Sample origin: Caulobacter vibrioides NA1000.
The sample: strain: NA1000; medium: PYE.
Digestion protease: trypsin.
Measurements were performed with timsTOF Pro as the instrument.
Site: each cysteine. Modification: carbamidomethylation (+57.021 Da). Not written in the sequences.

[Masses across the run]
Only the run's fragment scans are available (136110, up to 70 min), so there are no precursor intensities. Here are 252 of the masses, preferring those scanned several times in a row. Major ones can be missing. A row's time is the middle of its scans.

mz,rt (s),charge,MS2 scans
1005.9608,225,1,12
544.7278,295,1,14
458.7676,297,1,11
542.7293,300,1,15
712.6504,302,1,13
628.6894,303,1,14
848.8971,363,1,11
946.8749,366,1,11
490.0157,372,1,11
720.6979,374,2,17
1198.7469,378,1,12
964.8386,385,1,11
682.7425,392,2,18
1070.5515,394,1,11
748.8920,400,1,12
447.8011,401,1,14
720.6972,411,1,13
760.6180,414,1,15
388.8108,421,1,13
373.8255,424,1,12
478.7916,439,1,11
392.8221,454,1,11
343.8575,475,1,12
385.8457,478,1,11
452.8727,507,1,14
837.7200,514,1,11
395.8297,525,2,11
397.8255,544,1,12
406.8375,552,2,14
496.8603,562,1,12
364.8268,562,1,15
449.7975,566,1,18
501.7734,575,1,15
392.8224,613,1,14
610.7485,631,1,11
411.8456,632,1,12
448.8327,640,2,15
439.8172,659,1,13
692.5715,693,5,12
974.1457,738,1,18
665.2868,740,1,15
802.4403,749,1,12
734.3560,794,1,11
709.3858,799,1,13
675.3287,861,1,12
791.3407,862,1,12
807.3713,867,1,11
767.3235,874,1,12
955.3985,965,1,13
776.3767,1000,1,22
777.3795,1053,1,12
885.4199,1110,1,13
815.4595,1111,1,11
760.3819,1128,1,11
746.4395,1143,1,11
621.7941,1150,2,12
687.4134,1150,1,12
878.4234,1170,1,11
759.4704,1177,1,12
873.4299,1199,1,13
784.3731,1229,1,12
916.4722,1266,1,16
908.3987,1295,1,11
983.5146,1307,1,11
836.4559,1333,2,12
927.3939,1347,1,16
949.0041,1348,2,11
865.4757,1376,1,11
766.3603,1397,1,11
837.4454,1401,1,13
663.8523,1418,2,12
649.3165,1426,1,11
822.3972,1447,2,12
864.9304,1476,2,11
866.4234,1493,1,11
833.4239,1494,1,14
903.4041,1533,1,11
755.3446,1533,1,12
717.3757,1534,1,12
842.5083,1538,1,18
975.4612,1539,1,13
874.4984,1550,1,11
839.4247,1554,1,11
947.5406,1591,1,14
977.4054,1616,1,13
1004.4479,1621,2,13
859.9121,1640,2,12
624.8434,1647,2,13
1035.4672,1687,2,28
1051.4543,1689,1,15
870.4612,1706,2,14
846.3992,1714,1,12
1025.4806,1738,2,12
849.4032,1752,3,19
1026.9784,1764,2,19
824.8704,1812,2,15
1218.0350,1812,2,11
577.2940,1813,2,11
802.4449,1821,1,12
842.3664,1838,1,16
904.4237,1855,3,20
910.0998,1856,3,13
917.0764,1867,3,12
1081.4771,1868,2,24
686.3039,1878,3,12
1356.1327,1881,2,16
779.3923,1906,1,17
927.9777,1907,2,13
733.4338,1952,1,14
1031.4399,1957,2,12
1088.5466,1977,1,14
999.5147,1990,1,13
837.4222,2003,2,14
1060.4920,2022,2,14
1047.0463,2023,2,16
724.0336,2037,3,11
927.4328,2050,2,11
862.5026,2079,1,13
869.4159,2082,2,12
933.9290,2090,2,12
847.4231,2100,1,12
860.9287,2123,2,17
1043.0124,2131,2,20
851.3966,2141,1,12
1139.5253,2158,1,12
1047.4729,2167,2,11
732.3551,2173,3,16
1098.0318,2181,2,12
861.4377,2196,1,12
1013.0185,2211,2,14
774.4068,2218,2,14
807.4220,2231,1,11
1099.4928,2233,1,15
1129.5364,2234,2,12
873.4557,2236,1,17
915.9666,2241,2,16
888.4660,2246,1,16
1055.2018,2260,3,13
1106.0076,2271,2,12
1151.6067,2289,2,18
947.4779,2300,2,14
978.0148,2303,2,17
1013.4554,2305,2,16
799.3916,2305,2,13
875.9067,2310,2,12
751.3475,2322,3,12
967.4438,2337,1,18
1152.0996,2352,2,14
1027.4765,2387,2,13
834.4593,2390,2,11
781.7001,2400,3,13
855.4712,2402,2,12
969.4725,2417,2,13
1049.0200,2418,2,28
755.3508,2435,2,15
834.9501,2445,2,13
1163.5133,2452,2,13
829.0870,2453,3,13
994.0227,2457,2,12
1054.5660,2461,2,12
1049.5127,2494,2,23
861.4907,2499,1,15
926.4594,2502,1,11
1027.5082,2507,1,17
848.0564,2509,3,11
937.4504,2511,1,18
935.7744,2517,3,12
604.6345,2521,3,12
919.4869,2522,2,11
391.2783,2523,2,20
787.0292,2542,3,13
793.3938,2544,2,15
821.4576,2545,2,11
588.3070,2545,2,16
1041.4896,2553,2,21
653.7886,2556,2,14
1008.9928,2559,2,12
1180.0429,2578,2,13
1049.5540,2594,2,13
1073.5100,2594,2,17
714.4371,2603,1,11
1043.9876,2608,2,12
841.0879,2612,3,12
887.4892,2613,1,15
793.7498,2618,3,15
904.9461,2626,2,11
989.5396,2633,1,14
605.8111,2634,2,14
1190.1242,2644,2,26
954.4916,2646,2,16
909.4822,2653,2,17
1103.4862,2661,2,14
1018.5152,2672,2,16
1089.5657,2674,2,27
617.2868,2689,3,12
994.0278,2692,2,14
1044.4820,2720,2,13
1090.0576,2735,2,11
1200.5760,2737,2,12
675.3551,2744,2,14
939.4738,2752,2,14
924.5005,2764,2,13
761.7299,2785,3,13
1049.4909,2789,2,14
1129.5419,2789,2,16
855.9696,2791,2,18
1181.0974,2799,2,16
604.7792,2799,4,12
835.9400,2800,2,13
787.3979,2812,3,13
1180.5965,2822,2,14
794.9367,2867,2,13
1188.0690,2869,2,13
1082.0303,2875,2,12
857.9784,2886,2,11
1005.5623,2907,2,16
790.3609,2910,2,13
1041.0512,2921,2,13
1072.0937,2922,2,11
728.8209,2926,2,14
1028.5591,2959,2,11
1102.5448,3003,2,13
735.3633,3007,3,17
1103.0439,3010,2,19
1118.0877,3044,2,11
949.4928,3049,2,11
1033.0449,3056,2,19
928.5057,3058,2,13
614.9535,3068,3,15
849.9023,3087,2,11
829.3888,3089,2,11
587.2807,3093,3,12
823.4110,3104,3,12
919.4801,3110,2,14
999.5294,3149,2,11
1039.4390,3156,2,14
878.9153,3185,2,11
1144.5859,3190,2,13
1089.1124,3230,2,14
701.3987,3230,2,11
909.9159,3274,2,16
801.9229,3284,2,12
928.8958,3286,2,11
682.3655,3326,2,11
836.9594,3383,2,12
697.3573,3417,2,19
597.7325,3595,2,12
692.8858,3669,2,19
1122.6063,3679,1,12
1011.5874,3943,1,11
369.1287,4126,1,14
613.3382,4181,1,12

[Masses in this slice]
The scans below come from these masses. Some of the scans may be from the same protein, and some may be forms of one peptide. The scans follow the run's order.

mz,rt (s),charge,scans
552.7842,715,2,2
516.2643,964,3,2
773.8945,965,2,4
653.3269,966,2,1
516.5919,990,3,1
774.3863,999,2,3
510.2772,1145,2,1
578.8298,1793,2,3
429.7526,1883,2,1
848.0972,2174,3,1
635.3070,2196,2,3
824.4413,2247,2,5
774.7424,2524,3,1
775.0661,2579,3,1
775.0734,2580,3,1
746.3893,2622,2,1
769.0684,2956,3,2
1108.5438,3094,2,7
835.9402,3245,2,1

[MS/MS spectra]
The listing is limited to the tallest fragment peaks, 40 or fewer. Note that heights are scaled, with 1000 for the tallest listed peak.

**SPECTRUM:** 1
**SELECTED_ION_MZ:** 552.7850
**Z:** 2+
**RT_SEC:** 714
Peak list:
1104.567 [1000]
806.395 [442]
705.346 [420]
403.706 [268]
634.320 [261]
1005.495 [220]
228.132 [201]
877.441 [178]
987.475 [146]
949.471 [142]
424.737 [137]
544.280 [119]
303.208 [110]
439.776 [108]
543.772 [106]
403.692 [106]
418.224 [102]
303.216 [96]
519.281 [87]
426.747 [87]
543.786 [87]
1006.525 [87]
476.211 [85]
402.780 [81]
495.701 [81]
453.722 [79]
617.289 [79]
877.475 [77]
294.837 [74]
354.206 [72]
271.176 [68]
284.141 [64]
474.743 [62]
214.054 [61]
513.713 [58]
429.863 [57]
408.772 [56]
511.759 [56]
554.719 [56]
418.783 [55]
Peak assignments:
y2 303.216
y4 519.281
y5 634.320
y6 705.346
y7 806.395
y7++ 403.706
y8 877.441
y9++ 474.743
y10 1005.495
b3 228.132
y5-NH3 617.289
y10-H2O 987.475
precursor-H2O++ 543.786
precursor-NH3++ 544.280
precursor 1104.567
Candidates:
1. VGAATADTDKR (confidence 0.99)
Source protein: Ferrichrome-iron receptor (CCNA_01856, A0A0H3C999)

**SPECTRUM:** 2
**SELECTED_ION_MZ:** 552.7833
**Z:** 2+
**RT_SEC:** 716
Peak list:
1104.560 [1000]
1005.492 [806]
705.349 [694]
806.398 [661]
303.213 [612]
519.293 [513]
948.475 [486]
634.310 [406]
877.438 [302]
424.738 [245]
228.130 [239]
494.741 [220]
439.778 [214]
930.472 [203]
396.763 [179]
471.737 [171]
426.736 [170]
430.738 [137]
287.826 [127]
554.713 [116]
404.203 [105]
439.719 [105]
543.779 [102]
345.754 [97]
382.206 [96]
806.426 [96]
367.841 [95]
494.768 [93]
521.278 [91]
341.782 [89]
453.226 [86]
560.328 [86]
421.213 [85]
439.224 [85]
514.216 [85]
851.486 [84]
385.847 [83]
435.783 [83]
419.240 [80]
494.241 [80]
The same precursor as scan 1 and at about the same time. Recurring here: scan 1's y2, y4, y5, y6, y7, y8 and y10.
Peak assignments:
y2 303.213
y4 519.293
y5 634.310
y6 705.349
y7 806.398
y8 877.438
y8++ 439.224
y9 948.475
y10 1005.492
y9-H2O 930.472
y10-H2O++ 494.241
y10-NH3++ 494.741
b5-H2O 382.206
precursor-H2O++ 543.779
precursor 1104.560
Candidates:
1. VGAATADTDKR (confidence 0.99)
Source protein: Ferrichrome-iron receptor (CCNA_01856, A0A0H3C999)

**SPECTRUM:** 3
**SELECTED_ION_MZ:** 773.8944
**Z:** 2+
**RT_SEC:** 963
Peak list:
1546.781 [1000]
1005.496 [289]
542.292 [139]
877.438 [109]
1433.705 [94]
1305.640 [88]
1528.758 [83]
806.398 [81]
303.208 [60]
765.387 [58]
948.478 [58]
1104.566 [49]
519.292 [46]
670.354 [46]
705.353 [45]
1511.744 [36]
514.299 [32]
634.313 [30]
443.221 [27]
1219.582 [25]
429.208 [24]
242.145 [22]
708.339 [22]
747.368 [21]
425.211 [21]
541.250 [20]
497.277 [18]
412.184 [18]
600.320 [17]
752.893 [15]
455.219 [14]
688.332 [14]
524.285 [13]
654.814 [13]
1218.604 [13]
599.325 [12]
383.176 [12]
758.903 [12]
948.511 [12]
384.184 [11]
Against scan 1, the neutral mass is about 442.22 Da heavier. The peaks in common include scan 1's y2, y4, y5, y6, y7, y8 and y10. Shifted by that mass: scan 1's b3 to 670.354 (b7 here).
Peak assignments:
y2 303.208
y4 519.292
y5 634.313
y6 705.353
y7 806.398
y8 877.438
y9 948.478
y10 1005.496
y11 1104.566
y12 1218.604
y13 1305.640
y14 1433.705
b4 443.221
b5 542.292
b6 599.325
b7 670.354
y6-NH3 688.332
y14-H2O++ 708.339
b4-H2O 425.211
b5-H2O 524.285
a5 514.299
precursor-NH3++ 765.387
precursor 1546.781
QSNV internal 429.208
Candidates:
1. IQSNVGAATADTDKR (confidence 0.99)
Source protein: Ferrichrome-iron receptor (CCNA_01856, A0A0H3C999)

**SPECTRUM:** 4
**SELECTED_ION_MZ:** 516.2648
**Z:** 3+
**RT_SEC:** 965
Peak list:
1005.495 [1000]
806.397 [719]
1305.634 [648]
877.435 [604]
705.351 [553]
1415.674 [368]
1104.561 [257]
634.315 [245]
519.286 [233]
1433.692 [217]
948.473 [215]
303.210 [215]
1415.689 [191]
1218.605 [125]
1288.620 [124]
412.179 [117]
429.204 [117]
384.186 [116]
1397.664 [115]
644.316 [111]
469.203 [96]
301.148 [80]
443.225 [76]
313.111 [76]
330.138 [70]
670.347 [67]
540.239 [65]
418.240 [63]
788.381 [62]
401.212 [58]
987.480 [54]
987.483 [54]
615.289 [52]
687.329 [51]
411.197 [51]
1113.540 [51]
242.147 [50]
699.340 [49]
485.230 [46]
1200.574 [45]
The same neutral mass as scan 3, at another charge and at about the same time. The peaks in common include that scan's y7, y8, y9, y10, y11, y12, y13 and y14.
Peak assignments:
y2 303.210
y3 418.240
y4 519.286
y5 634.315
y6 705.351
y7 806.397
y8 877.435
y9 948.473
y10 1005.495
y11 1104.561
y12 1218.605
y13 1305.634
y14 1433.692
b2 242.147
b4 443.225
b7 670.347
y3-NH3 401.212
y7-H2O 788.381
y10-H2O 987.483
y13-H2O++ 644.316
y14-H2O 1415.689
SNV internal 301.148
QSN internal 330.138
QSNV internal 429.204
Candidates:
1. IQSNVGAATADTDKR (confidence 0.99)
Source protein: Ferrichrome-iron receptor (CCNA_01856, A0A0H3C999)

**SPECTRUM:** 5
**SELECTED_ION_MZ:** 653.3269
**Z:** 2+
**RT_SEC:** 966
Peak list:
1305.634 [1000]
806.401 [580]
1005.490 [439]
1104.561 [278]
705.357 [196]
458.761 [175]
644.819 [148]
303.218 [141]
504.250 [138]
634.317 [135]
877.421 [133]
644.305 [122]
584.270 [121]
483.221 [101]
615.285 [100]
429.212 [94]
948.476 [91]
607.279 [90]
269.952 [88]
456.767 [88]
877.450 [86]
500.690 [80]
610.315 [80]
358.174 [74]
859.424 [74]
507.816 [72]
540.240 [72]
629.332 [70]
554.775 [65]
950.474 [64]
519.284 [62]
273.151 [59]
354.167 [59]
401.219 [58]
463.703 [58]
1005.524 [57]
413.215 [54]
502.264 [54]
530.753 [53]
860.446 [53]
Against scan 1, the neutral mass is about 201.08 Da heavier. Shared peaks include scan 1's y2, y4, y5, y6, y7, y8 and y10. Moved by the same mass: that scan's b3 to 429.212 (b5 here).
Peak assignments:
y2 303.218
y4 519.284
y5 634.317
y6 705.357
y7 806.401
y8 877.450
y9 948.476
y10 1005.490
y11 1104.561
b4 358.174
b5 429.212
y3-NH3 401.219
y4-NH3 502.264
y8-H2O 859.424
b6-NH3 483.221
b7-NH3 584.270
a3 273.151
precursor-NH3++ 644.819
precursor 1305.634
Candidates:
1. SNVGAATADTDKR (confidence 0.99)
Source protein: Ferrichrome-iron receptor (CCNA_01856, A0A0H3C999)

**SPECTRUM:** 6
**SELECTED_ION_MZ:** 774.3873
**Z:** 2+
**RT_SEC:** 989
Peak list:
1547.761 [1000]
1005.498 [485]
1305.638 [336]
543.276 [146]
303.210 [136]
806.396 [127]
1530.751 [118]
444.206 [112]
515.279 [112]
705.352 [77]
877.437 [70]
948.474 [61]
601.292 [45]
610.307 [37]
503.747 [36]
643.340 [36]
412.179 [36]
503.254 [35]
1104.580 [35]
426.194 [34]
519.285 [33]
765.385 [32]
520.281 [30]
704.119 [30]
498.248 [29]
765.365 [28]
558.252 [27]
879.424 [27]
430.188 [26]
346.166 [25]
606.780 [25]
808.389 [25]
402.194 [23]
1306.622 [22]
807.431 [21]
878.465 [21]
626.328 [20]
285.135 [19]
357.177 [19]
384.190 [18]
Against scan 3, this peptide measures about 0.99 Da heavier. The peaks in common include scan 3's y4, y6, y7, y8, y9, y10, y11 and y13. Shifted by that mass: scan 3's b4 to 444.206, b5 to 543.276.
Peak assignments:
y2 303.210
y4 519.285
y6 705.352
y7 806.396
y8 877.437
y9 948.474
y10 1005.498
y10++ 503.254
y11 1104.580
y13 1305.638
b4 444.206
b5 543.276
y12-NH3++ 601.292
b4-H2O 426.194
a5 515.279
precursor-H2O++ 765.385
precursor 1547.761
Candidates:
1. IQ(deam)SNVGAATADTDKR (confidence 0.65)
2. IQSN(deam)VGAATADTDKR (confidence 0.30)
Source protein: Ferrichrome-iron receptor (CCNA_01856, A0A0H3C999)

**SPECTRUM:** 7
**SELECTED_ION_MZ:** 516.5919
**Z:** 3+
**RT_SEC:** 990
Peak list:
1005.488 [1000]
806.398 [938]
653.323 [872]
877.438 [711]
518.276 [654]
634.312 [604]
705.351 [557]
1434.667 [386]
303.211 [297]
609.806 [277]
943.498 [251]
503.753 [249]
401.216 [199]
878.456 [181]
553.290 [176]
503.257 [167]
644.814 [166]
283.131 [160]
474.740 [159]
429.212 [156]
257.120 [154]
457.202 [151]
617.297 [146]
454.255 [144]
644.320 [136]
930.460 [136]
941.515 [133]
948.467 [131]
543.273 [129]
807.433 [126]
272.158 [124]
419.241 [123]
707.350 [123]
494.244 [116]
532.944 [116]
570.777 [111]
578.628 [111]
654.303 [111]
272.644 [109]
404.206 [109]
Compared with scan 3, this peptide measures about 0.98 Da heavier. The peaks in common include scan 3's y2, y5, y6, y7, y8, y9 and y10. Moved by the same mass: scan 3's b5 to 543.273, y14 to 1434.667.
Peak assignments:
y2 303.211
y5 634.312
y6 705.351
y7 806.398
y8 877.438
y9 948.467
y9++ 474.740
y10 1005.488
y10++ 503.257
y12++ 609.806
y13++ 653.323
y14 1434.667
b5 543.273
y3-NH3 401.216
y5-NH3 617.297
y9-H2O 930.460
y10-H2O++ 494.244
y13-H2O++ 644.320
y13-NH3++ 644.814
b7-NH3 654.303
Candidates:
1. IQ(deam)SNVGAATADTDKR (confidence 0.95)
Source protein: Ferrichrome-iron receptor (CCNA_01856, A0A0H3C999)

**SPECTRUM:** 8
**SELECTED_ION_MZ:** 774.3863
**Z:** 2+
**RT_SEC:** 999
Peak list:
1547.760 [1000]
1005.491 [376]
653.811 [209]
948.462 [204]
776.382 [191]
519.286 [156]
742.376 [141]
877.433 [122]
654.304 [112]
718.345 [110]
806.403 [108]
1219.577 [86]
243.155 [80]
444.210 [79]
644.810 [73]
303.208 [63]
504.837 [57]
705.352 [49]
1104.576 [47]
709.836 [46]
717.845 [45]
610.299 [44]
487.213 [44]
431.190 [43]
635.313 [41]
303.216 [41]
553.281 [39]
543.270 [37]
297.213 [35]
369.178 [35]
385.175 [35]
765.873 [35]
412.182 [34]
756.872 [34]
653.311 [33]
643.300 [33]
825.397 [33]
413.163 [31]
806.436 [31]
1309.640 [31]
Same neutral mass as scan 7, in a different charge state and at about the same time. A modification may sit on another residue here, which would move the fragments between the two sites. Shared peaks include that scan's b5, y2, y6, y7, y8, y9 and y10.
Peak assignments:
y2 303.216
y4 519.286
y6 705.352
y7 806.403
y8 877.433
y9 948.462
y10 1005.491
y11 1104.576
y12 1219.577
y12++ 610.299
y13++ 653.811
y14++ 717.845
b4 444.210
b5 543.270
b8 742.376
y13-H2O++ 644.810
b7-NH3 654.304
b9-H2O 825.397
precursor-NH3++ 765.873
precursor 1547.760
Candidates:
1. IQSN(deam)VGAATADTDKR (confidence 0.98)
Source protein: Ferrichrome-iron receptor (CCNA_01856, A0A0H3C999)

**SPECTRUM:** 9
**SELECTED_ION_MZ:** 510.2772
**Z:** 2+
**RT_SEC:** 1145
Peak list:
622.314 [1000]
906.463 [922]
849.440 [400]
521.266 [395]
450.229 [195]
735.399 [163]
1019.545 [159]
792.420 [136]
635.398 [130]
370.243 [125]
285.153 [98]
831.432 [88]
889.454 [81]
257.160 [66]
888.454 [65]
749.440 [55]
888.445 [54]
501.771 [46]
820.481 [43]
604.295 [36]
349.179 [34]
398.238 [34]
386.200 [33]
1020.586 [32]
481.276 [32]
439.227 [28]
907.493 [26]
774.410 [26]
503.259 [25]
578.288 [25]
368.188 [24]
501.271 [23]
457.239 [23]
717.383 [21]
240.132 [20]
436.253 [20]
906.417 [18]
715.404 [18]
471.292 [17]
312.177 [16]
Peak assignments:
y3 349.179
y4 450.229
y5 521.266
y6 622.314
y7 735.399
y8 792.420
y9 849.440
y10 906.463
b4 285.153
b5 398.238
y5-H2O 503.259
y7-H2O 717.383
y8-H2O 774.410
y9-H2O 831.432
y10-H2O 888.454
b6-H2O 481.276
a4 257.160
a5 370.243
precursor-H2O++ 501.271
precursor 1019.545
Candidates:
1. IGGGLTATSSR (confidence 0.99)
Source protein: Ferrichrome-iron receptor (CCNA_01856, A0A0H3C999)

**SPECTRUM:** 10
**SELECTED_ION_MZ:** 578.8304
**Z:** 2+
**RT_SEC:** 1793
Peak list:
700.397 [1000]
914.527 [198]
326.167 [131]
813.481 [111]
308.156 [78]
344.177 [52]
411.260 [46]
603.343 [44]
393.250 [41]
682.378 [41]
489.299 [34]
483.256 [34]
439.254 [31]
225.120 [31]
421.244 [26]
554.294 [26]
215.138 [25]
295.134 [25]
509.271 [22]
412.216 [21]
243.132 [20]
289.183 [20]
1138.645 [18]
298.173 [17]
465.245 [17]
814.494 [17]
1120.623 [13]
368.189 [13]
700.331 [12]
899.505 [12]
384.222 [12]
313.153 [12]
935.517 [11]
Peak assignments:
y3 289.183
y5 489.299
y6 603.343
y7 700.397
y8 813.481
y9 914.527
b2 243.132
b3 344.177
y7-H2O 682.378
b2-H2O 225.120
b3-H2O 326.167
b4-H2O 439.254
a2 215.138
PNTV internal 412.216
PNTVA internal 483.256
Candidates:
1. ELTLPNTVAAK (confidence 0.99)
Source protein: Ferrichrome-iron receptor (CCNA_01856, A0A0H3C999)

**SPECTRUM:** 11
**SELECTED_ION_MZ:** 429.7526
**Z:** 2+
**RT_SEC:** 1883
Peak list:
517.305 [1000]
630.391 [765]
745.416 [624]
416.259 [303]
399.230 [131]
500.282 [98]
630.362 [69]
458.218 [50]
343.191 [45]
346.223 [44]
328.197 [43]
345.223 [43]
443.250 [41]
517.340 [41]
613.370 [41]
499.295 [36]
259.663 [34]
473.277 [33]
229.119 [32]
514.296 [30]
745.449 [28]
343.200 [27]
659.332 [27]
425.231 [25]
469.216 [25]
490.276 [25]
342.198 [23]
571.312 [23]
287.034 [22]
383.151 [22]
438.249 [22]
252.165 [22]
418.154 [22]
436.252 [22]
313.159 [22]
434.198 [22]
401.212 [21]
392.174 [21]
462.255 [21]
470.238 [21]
Peak assignments:
y3 345.223
y4 416.259
y5 517.305
y6 630.391
y7 745.416
b2 229.119
b3 342.198
b4 443.250
b5 514.296
b6 571.312
y3-NH3 328.197
y4-NH3 399.230
y5-H2O 499.295
y5-NH3 500.282
y6-NH3 613.370
b4-H2O 425.231
Candidates:
1. LDITAGLR (confidence 0.99)
Source protein: Ferrichrome-iron receptor (CCNA_01856, A0A0H3C999)

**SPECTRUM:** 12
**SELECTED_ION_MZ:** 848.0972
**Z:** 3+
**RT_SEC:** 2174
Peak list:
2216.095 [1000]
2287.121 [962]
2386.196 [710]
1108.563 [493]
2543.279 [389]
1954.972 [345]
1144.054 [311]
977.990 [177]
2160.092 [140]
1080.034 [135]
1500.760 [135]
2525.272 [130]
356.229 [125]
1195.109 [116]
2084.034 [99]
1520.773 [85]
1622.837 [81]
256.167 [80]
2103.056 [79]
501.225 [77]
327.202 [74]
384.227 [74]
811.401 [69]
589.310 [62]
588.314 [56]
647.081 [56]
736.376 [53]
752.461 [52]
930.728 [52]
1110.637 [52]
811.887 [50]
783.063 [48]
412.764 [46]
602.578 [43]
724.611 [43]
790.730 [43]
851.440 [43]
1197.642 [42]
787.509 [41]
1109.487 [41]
Peak assignments:
y14 1520.773
y15++ 811.401
y18 1954.972
y18++ 977.990
y20++ 1080.034
y21 2216.095
y21++ 1108.563
y22 2287.121
y22++ 1144.054
y23 2386.196
b3 256.167
b4 327.202
b5 384.227
b7 588.314
y4-H2O 356.229
y19-H2O 2084.034
Candidates:
1. GVVAGGFYGITPKPETSQSYEGGLK (confidence 0.90)
Source protein: Ferrichrome-iron receptor (CCNA_01856, A0A0H3C999)

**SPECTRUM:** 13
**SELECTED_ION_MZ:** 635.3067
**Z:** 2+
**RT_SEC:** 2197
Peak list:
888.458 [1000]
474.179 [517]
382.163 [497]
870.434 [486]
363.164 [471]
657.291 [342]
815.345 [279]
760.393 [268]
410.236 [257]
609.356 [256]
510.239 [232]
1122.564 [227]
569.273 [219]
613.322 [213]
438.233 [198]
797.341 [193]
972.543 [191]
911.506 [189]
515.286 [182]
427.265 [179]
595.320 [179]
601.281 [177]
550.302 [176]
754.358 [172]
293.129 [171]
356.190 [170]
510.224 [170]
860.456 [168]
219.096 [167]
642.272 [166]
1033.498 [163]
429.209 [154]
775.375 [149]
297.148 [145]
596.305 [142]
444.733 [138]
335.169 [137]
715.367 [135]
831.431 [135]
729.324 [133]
Peak assignments:
y2 219.096
y3 382.163
y5 510.224
y6 657.291
y8 815.345
b4 356.190
b7 613.322
b8 760.393
b9 831.431
b10 888.458
b12 1122.564
y8-H2O 797.341
b5-NH3 438.233
b7-H2O 595.320
b7-NH3 596.305
b10-H2O 870.434
b11-H2O 1033.498
a10 860.456
AGYA internal 363.164
Candidates:
1. IANGVSAFAGYAE (confidence 0.99)
Source protein: Ferrichrome-iron receptor (CCNA_01856, A0A0H3C999)

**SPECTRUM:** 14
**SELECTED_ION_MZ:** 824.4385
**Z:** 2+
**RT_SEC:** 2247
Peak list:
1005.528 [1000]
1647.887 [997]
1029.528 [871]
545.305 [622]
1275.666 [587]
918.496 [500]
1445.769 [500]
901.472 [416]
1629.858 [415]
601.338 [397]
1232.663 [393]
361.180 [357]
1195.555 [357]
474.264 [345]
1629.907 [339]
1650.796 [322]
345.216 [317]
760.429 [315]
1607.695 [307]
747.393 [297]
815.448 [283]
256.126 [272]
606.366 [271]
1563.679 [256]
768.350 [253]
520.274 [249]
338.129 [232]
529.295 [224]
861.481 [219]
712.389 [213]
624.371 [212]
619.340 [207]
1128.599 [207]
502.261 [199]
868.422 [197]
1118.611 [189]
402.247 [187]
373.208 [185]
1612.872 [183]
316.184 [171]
Peak assignments:
y3 361.180
y4 474.264
y5 545.305
y8 901.472
y9 1029.528
y10 1128.599
y11 1275.666
y13 1445.769
b4 373.208
b5 520.274
b6 619.340
b7 747.393
b3-H2O 256.126
b5-H2O 502.261
b6-H2O 601.338
Candidates:
1. TTAVFVQDQIAIGER (confidence 0.99)
Source protein: Ferrichrome-iron receptor (CCNA_01856, A0A0H3C999)

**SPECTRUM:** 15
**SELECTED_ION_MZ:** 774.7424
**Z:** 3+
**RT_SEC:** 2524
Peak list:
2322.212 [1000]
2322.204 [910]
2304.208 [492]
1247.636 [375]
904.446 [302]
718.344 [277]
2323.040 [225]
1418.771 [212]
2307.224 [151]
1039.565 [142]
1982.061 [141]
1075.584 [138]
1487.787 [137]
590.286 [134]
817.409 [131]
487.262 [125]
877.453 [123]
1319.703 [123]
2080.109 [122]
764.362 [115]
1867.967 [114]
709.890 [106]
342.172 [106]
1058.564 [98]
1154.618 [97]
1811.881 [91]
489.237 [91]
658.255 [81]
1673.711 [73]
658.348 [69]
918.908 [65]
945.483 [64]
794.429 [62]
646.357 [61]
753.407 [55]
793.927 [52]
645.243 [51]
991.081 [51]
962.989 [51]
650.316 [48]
Peak assignments:
y4 489.237
y5 590.286
y6 718.344
y7 817.409
y8 904.446
y11 1247.636
y17 1867.967
y19 2080.109
b3 342.172
b10 1075.584
b12 1319.703
b13 1418.771
b13++ 709.890
b14++ 753.407
b9-NH3 945.483
b10-NH3 1058.564
b11-H2O 1154.618
b14-H2O 1487.787
b15-H2O++ 793.927
b15-NH3++ 794.429
precursor 2322.212
PFVSVQ internal 658.348
Candidates:
1. QNVITAHPTIPFVSVQTGEQR (confidence 0.99)
Source protein: Ferrichrome-iron receptor (CCNA_01856, A0A0H3C999)

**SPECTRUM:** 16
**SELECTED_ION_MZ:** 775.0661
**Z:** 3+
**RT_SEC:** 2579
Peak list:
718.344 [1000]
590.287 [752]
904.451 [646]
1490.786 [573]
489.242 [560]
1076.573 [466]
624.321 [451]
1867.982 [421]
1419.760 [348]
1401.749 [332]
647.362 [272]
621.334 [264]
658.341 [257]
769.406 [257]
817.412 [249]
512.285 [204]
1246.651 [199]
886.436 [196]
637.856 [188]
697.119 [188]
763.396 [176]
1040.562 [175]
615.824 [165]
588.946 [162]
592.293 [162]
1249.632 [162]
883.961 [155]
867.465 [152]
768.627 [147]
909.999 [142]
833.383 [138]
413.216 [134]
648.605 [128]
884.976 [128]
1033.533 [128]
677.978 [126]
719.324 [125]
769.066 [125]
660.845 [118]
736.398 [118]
Compared with scan 15, the neutral mass is about 0.97 Da heavier. Shared peaks include that scan's y4, y5, y6, y7, y8 and y17. Moved by the same mass: scan 15's b10 to 1076.573, b13 to 1419.760.
Peak assignments:
y4 489.242
y5 590.287
y6 718.344
y7 817.412
y8 904.451
y11++ 624.321
y16++ 883.961
y17 1867.982
y19++ 1040.562
b10 1076.573
b12++ 660.845
b13 1419.760
b16++ 867.465
y8-H2O 886.436
b13-H2O 1401.749
precursor-H2O+++ 769.066
precursor-NH3+++ 769.406
Candidates:
1. QN(deam)VITAHPTIPFVSVQTGEQR (confidence 0.60)
2. Q(deam)NVITAHPTIPFVSVQTGEQR (confidence 0.40)
Source protein: Ferrichrome-iron receptor (CCNA_01856, A0A0H3C999)

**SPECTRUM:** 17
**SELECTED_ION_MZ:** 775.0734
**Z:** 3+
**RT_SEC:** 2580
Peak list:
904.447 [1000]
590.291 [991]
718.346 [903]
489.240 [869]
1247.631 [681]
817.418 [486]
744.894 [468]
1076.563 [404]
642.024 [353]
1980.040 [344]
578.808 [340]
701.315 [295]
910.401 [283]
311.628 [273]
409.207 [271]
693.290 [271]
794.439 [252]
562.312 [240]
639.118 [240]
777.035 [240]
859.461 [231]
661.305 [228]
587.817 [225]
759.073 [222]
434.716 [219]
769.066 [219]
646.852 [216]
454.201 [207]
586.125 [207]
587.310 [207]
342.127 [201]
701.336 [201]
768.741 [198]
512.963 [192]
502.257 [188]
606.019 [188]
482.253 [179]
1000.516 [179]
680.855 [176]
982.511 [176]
Compared with scan 15, this peptide measures about 0.99 Da heavier. The peaks in common include that scan's y4, y5, y6, y7, y8 and y11. Shifted by that mass: that scan's b10 to 1076.563.
Peak assignments:
y4 489.240
y5 590.291
y6 718.346
y7 817.418
y7++ 409.207
y8 904.447
y9++ 502.257
y11 1247.631
y12++ 680.855
b9++ 482.253
b10 1076.563
b11++ 587.310
y6-NH3 701.315
y18-NH3++ 982.511
b11-NH3++ 578.808
b14-H2O++ 744.894
b15-H2O++ 794.439
precursor-H2O+++ 769.066
b11++ iso1 587.817
Candidates:
1. QN(deam)VITAHPTIPFVSVQTGEQR (confidence 0.55)
2. Q(deam)NVITAHPTIPFVSVQTGEQR (confidence 0.25)
Source protein: Ferrichrome-iron receptor (CCNA_01856, A0A0H3C999), if the peptide is right

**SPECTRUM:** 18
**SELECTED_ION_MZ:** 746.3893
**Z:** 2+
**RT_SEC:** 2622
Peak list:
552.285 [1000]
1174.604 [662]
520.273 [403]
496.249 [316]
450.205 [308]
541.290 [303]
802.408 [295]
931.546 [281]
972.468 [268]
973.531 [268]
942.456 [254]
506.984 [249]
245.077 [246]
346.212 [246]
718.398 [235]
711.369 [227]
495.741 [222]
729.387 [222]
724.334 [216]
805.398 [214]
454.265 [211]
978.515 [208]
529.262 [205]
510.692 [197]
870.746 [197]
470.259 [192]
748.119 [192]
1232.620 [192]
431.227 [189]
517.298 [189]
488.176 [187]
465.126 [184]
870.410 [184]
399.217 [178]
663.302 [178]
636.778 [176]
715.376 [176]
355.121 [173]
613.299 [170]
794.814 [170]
Peak assignments:
b5 520.273
b11 1174.604
b7-H2O 729.387
b9-H2O 972.468
Candidates:
1. TTAVFVQDQIAIGE (confidence 0.55)
Source protein: Ferrichrome-iron receptor (CCNA_01856, A0A0H3C999), if the peptide is right

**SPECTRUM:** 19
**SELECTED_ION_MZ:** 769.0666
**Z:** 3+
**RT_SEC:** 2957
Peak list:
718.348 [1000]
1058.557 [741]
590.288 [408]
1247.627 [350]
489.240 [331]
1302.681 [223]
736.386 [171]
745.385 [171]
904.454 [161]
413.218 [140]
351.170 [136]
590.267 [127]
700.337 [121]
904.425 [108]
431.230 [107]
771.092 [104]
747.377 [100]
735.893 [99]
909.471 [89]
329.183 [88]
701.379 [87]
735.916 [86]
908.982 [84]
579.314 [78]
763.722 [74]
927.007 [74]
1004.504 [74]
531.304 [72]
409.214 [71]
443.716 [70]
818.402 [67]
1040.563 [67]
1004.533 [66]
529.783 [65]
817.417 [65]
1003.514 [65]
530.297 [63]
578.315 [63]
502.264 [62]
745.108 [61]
Relative to scan 15, the neutral mass is about 17.03 Da lighter. The peaks in common include scan 15's y4, y5, y6, y7, y8 and y11. Moved by the same mass, divided by the ion's charge: scan 15's b10 to 1058.557, b12 to 1302.681, b13++ to 701.379.
Peak assignments:
y4 489.240
y5 590.288
y6 718.348
y7 817.417
y7++ 409.214
y8 904.454
y9 1003.514
y9++ 502.264
y11 1247.627
y19++ 1040.563
b7 747.377
b10 1058.557
b10++ 529.783
b11++ 578.315
b12 1302.681
b13++ 701.379
b17++ 908.982
y6-H2O 700.337
b14-H2O++ 735.893
b14-NH3++ 736.386
VQT internal 329.183
PFVS internal 431.230
PFVSV internal 530.297
Candidates:
1. (pyro)-QNVITAHPTIPFVSVQTGEQR (confidence 0.99)
Source protein: Ferrichrome-iron receptor (CCNA_01856, A0A0H3C999)

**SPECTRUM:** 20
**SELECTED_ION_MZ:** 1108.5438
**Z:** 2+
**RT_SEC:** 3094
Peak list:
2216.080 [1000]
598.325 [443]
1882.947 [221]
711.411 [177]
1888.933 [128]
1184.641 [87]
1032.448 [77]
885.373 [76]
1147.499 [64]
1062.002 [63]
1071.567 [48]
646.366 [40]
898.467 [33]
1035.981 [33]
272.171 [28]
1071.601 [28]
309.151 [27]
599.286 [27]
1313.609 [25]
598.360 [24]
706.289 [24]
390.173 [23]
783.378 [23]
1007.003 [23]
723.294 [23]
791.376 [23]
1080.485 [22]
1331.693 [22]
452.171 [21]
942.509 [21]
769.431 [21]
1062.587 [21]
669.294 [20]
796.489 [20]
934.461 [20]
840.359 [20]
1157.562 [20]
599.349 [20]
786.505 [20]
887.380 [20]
Peak assignments:
y2 272.171
y5 598.325
y6 711.411
y11 1184.641
y12 1331.693
y16 1882.947
b7 885.373
b8 1032.448
precursor 2216.080
Candidates:
1. GFEPYQYFGGPYVIPTQPR (confidence 0.90)
Source protein: Ferrichrome-iron receptor (CCNA_01856, A0A0H3C999)

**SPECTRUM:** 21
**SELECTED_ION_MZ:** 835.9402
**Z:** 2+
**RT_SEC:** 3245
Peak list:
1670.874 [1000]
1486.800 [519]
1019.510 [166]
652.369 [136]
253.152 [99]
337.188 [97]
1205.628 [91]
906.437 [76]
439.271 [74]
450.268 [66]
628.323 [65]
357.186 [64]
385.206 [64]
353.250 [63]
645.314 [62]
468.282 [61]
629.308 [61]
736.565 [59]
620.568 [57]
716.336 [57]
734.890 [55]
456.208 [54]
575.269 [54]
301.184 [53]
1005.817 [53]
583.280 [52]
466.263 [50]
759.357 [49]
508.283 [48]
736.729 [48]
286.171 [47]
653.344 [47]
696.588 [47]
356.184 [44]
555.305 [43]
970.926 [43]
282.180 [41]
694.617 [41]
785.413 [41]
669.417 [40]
Peak assignments:
y5 645.314
y6 759.357
y7 906.437
y8 1019.510
y10 1205.628
y13 1486.800
b5 466.263
b7 652.369
y13-H2O++ 734.890
precursor 1670.874
PAL internal 282.180
PALSV internal 468.282
Candidates:
1. PSPALSVLFNYAYTK (confidence 0.90)
Source protein: Ferrichrome-iron receptor (CCNA_01856, A0A0H3C999)

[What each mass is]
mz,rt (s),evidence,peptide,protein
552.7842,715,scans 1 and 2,VGAATADTDKR,Ferrichrome-iron receptor (A0A0H3C999)
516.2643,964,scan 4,IQSNVGAATADTDKR,Ferrichrome-iron receptor (A0A0H3C999)
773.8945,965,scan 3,IQSNVGAATADTDKR,Ferrichrome-iron receptor (A0A0H3C999)
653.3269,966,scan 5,SNVGAATADTDKR,Ferrichrome-iron receptor (A0A0H3C999)
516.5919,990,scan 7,IQ(deam)SNVGAATADTDKR,Ferrichrome-iron receptor (A0A0H3C999)
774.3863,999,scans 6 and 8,IQSN(deam)VGAATADTDKR,Ferrichrome-iron receptor (A0A0H3C999)
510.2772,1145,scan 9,IGGGLTATSSR,Ferrichrome-iron receptor (A0A0H3C999)
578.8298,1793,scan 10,ELTLPNTVAAK,Ferrichrome-iron receptor (A0A0H3C999)
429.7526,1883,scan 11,LDITAGLR,Ferrichrome-iron receptor (A0A0H3C999)
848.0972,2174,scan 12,GVVAGGFYGITPKPETSQSYEGGLK,Ferrichrome-iron receptor (A0A0H3C999)
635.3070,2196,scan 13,IANGVSAFAGYAE,Ferrichrome-iron receptor (A0A0H3C999)
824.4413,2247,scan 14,TTAVFVQDQIAIGER,Ferrichrome-iron receptor (A0A0H3C999)
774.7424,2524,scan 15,QNVITAHPTIPFVSVQTGEQR,Ferrichrome-iron receptor (A0A0H3C999)
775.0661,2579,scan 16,QN(deam)VITAHPTIPFVSVQTGEQR (site uncertain),Ferrichrome-iron receptor (A0A0H3C999)
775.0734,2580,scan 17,QN(deam)VITAHPTIPFVSVQTGEQR (uncertain),"Ferrichrome-iron receptor (A0A0H3C999), if the peptide is right"
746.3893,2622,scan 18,TTAVFVQDQIAIGE (uncertain),"Ferrichrome-iron receptor (A0A0H3C999), if the peptide is right"
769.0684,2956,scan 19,(pyro)-QNVITAHPTIPFVSVQTGEQR,Ferrichrome-iron receptor (A0A0H3C999)
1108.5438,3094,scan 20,GFEPYQYFGGPYVIPTQPR,Ferrichrome-iron receptor (A0A0H3C999)
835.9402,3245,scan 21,PSPALSVLFNYAYTK,Ferrichrome-iron receptor (A0A0H3C999)

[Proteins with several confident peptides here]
- Scans 1, 2, 3, 4, 5, 6, 7, 8, 9, 10, 11, 12, 13, 14, 15, 16, 19, 20 and 21: 12 peptides of Ferrichrome-iron receptor (CCNA_01856, A0A0H3C999). These scans cover residues 453-475, 481-495, 506-518, 522-546, 566-586, 598-612, 653-674 and 704-722 of its 732 residues. Scans 17 and 18 may belong here too.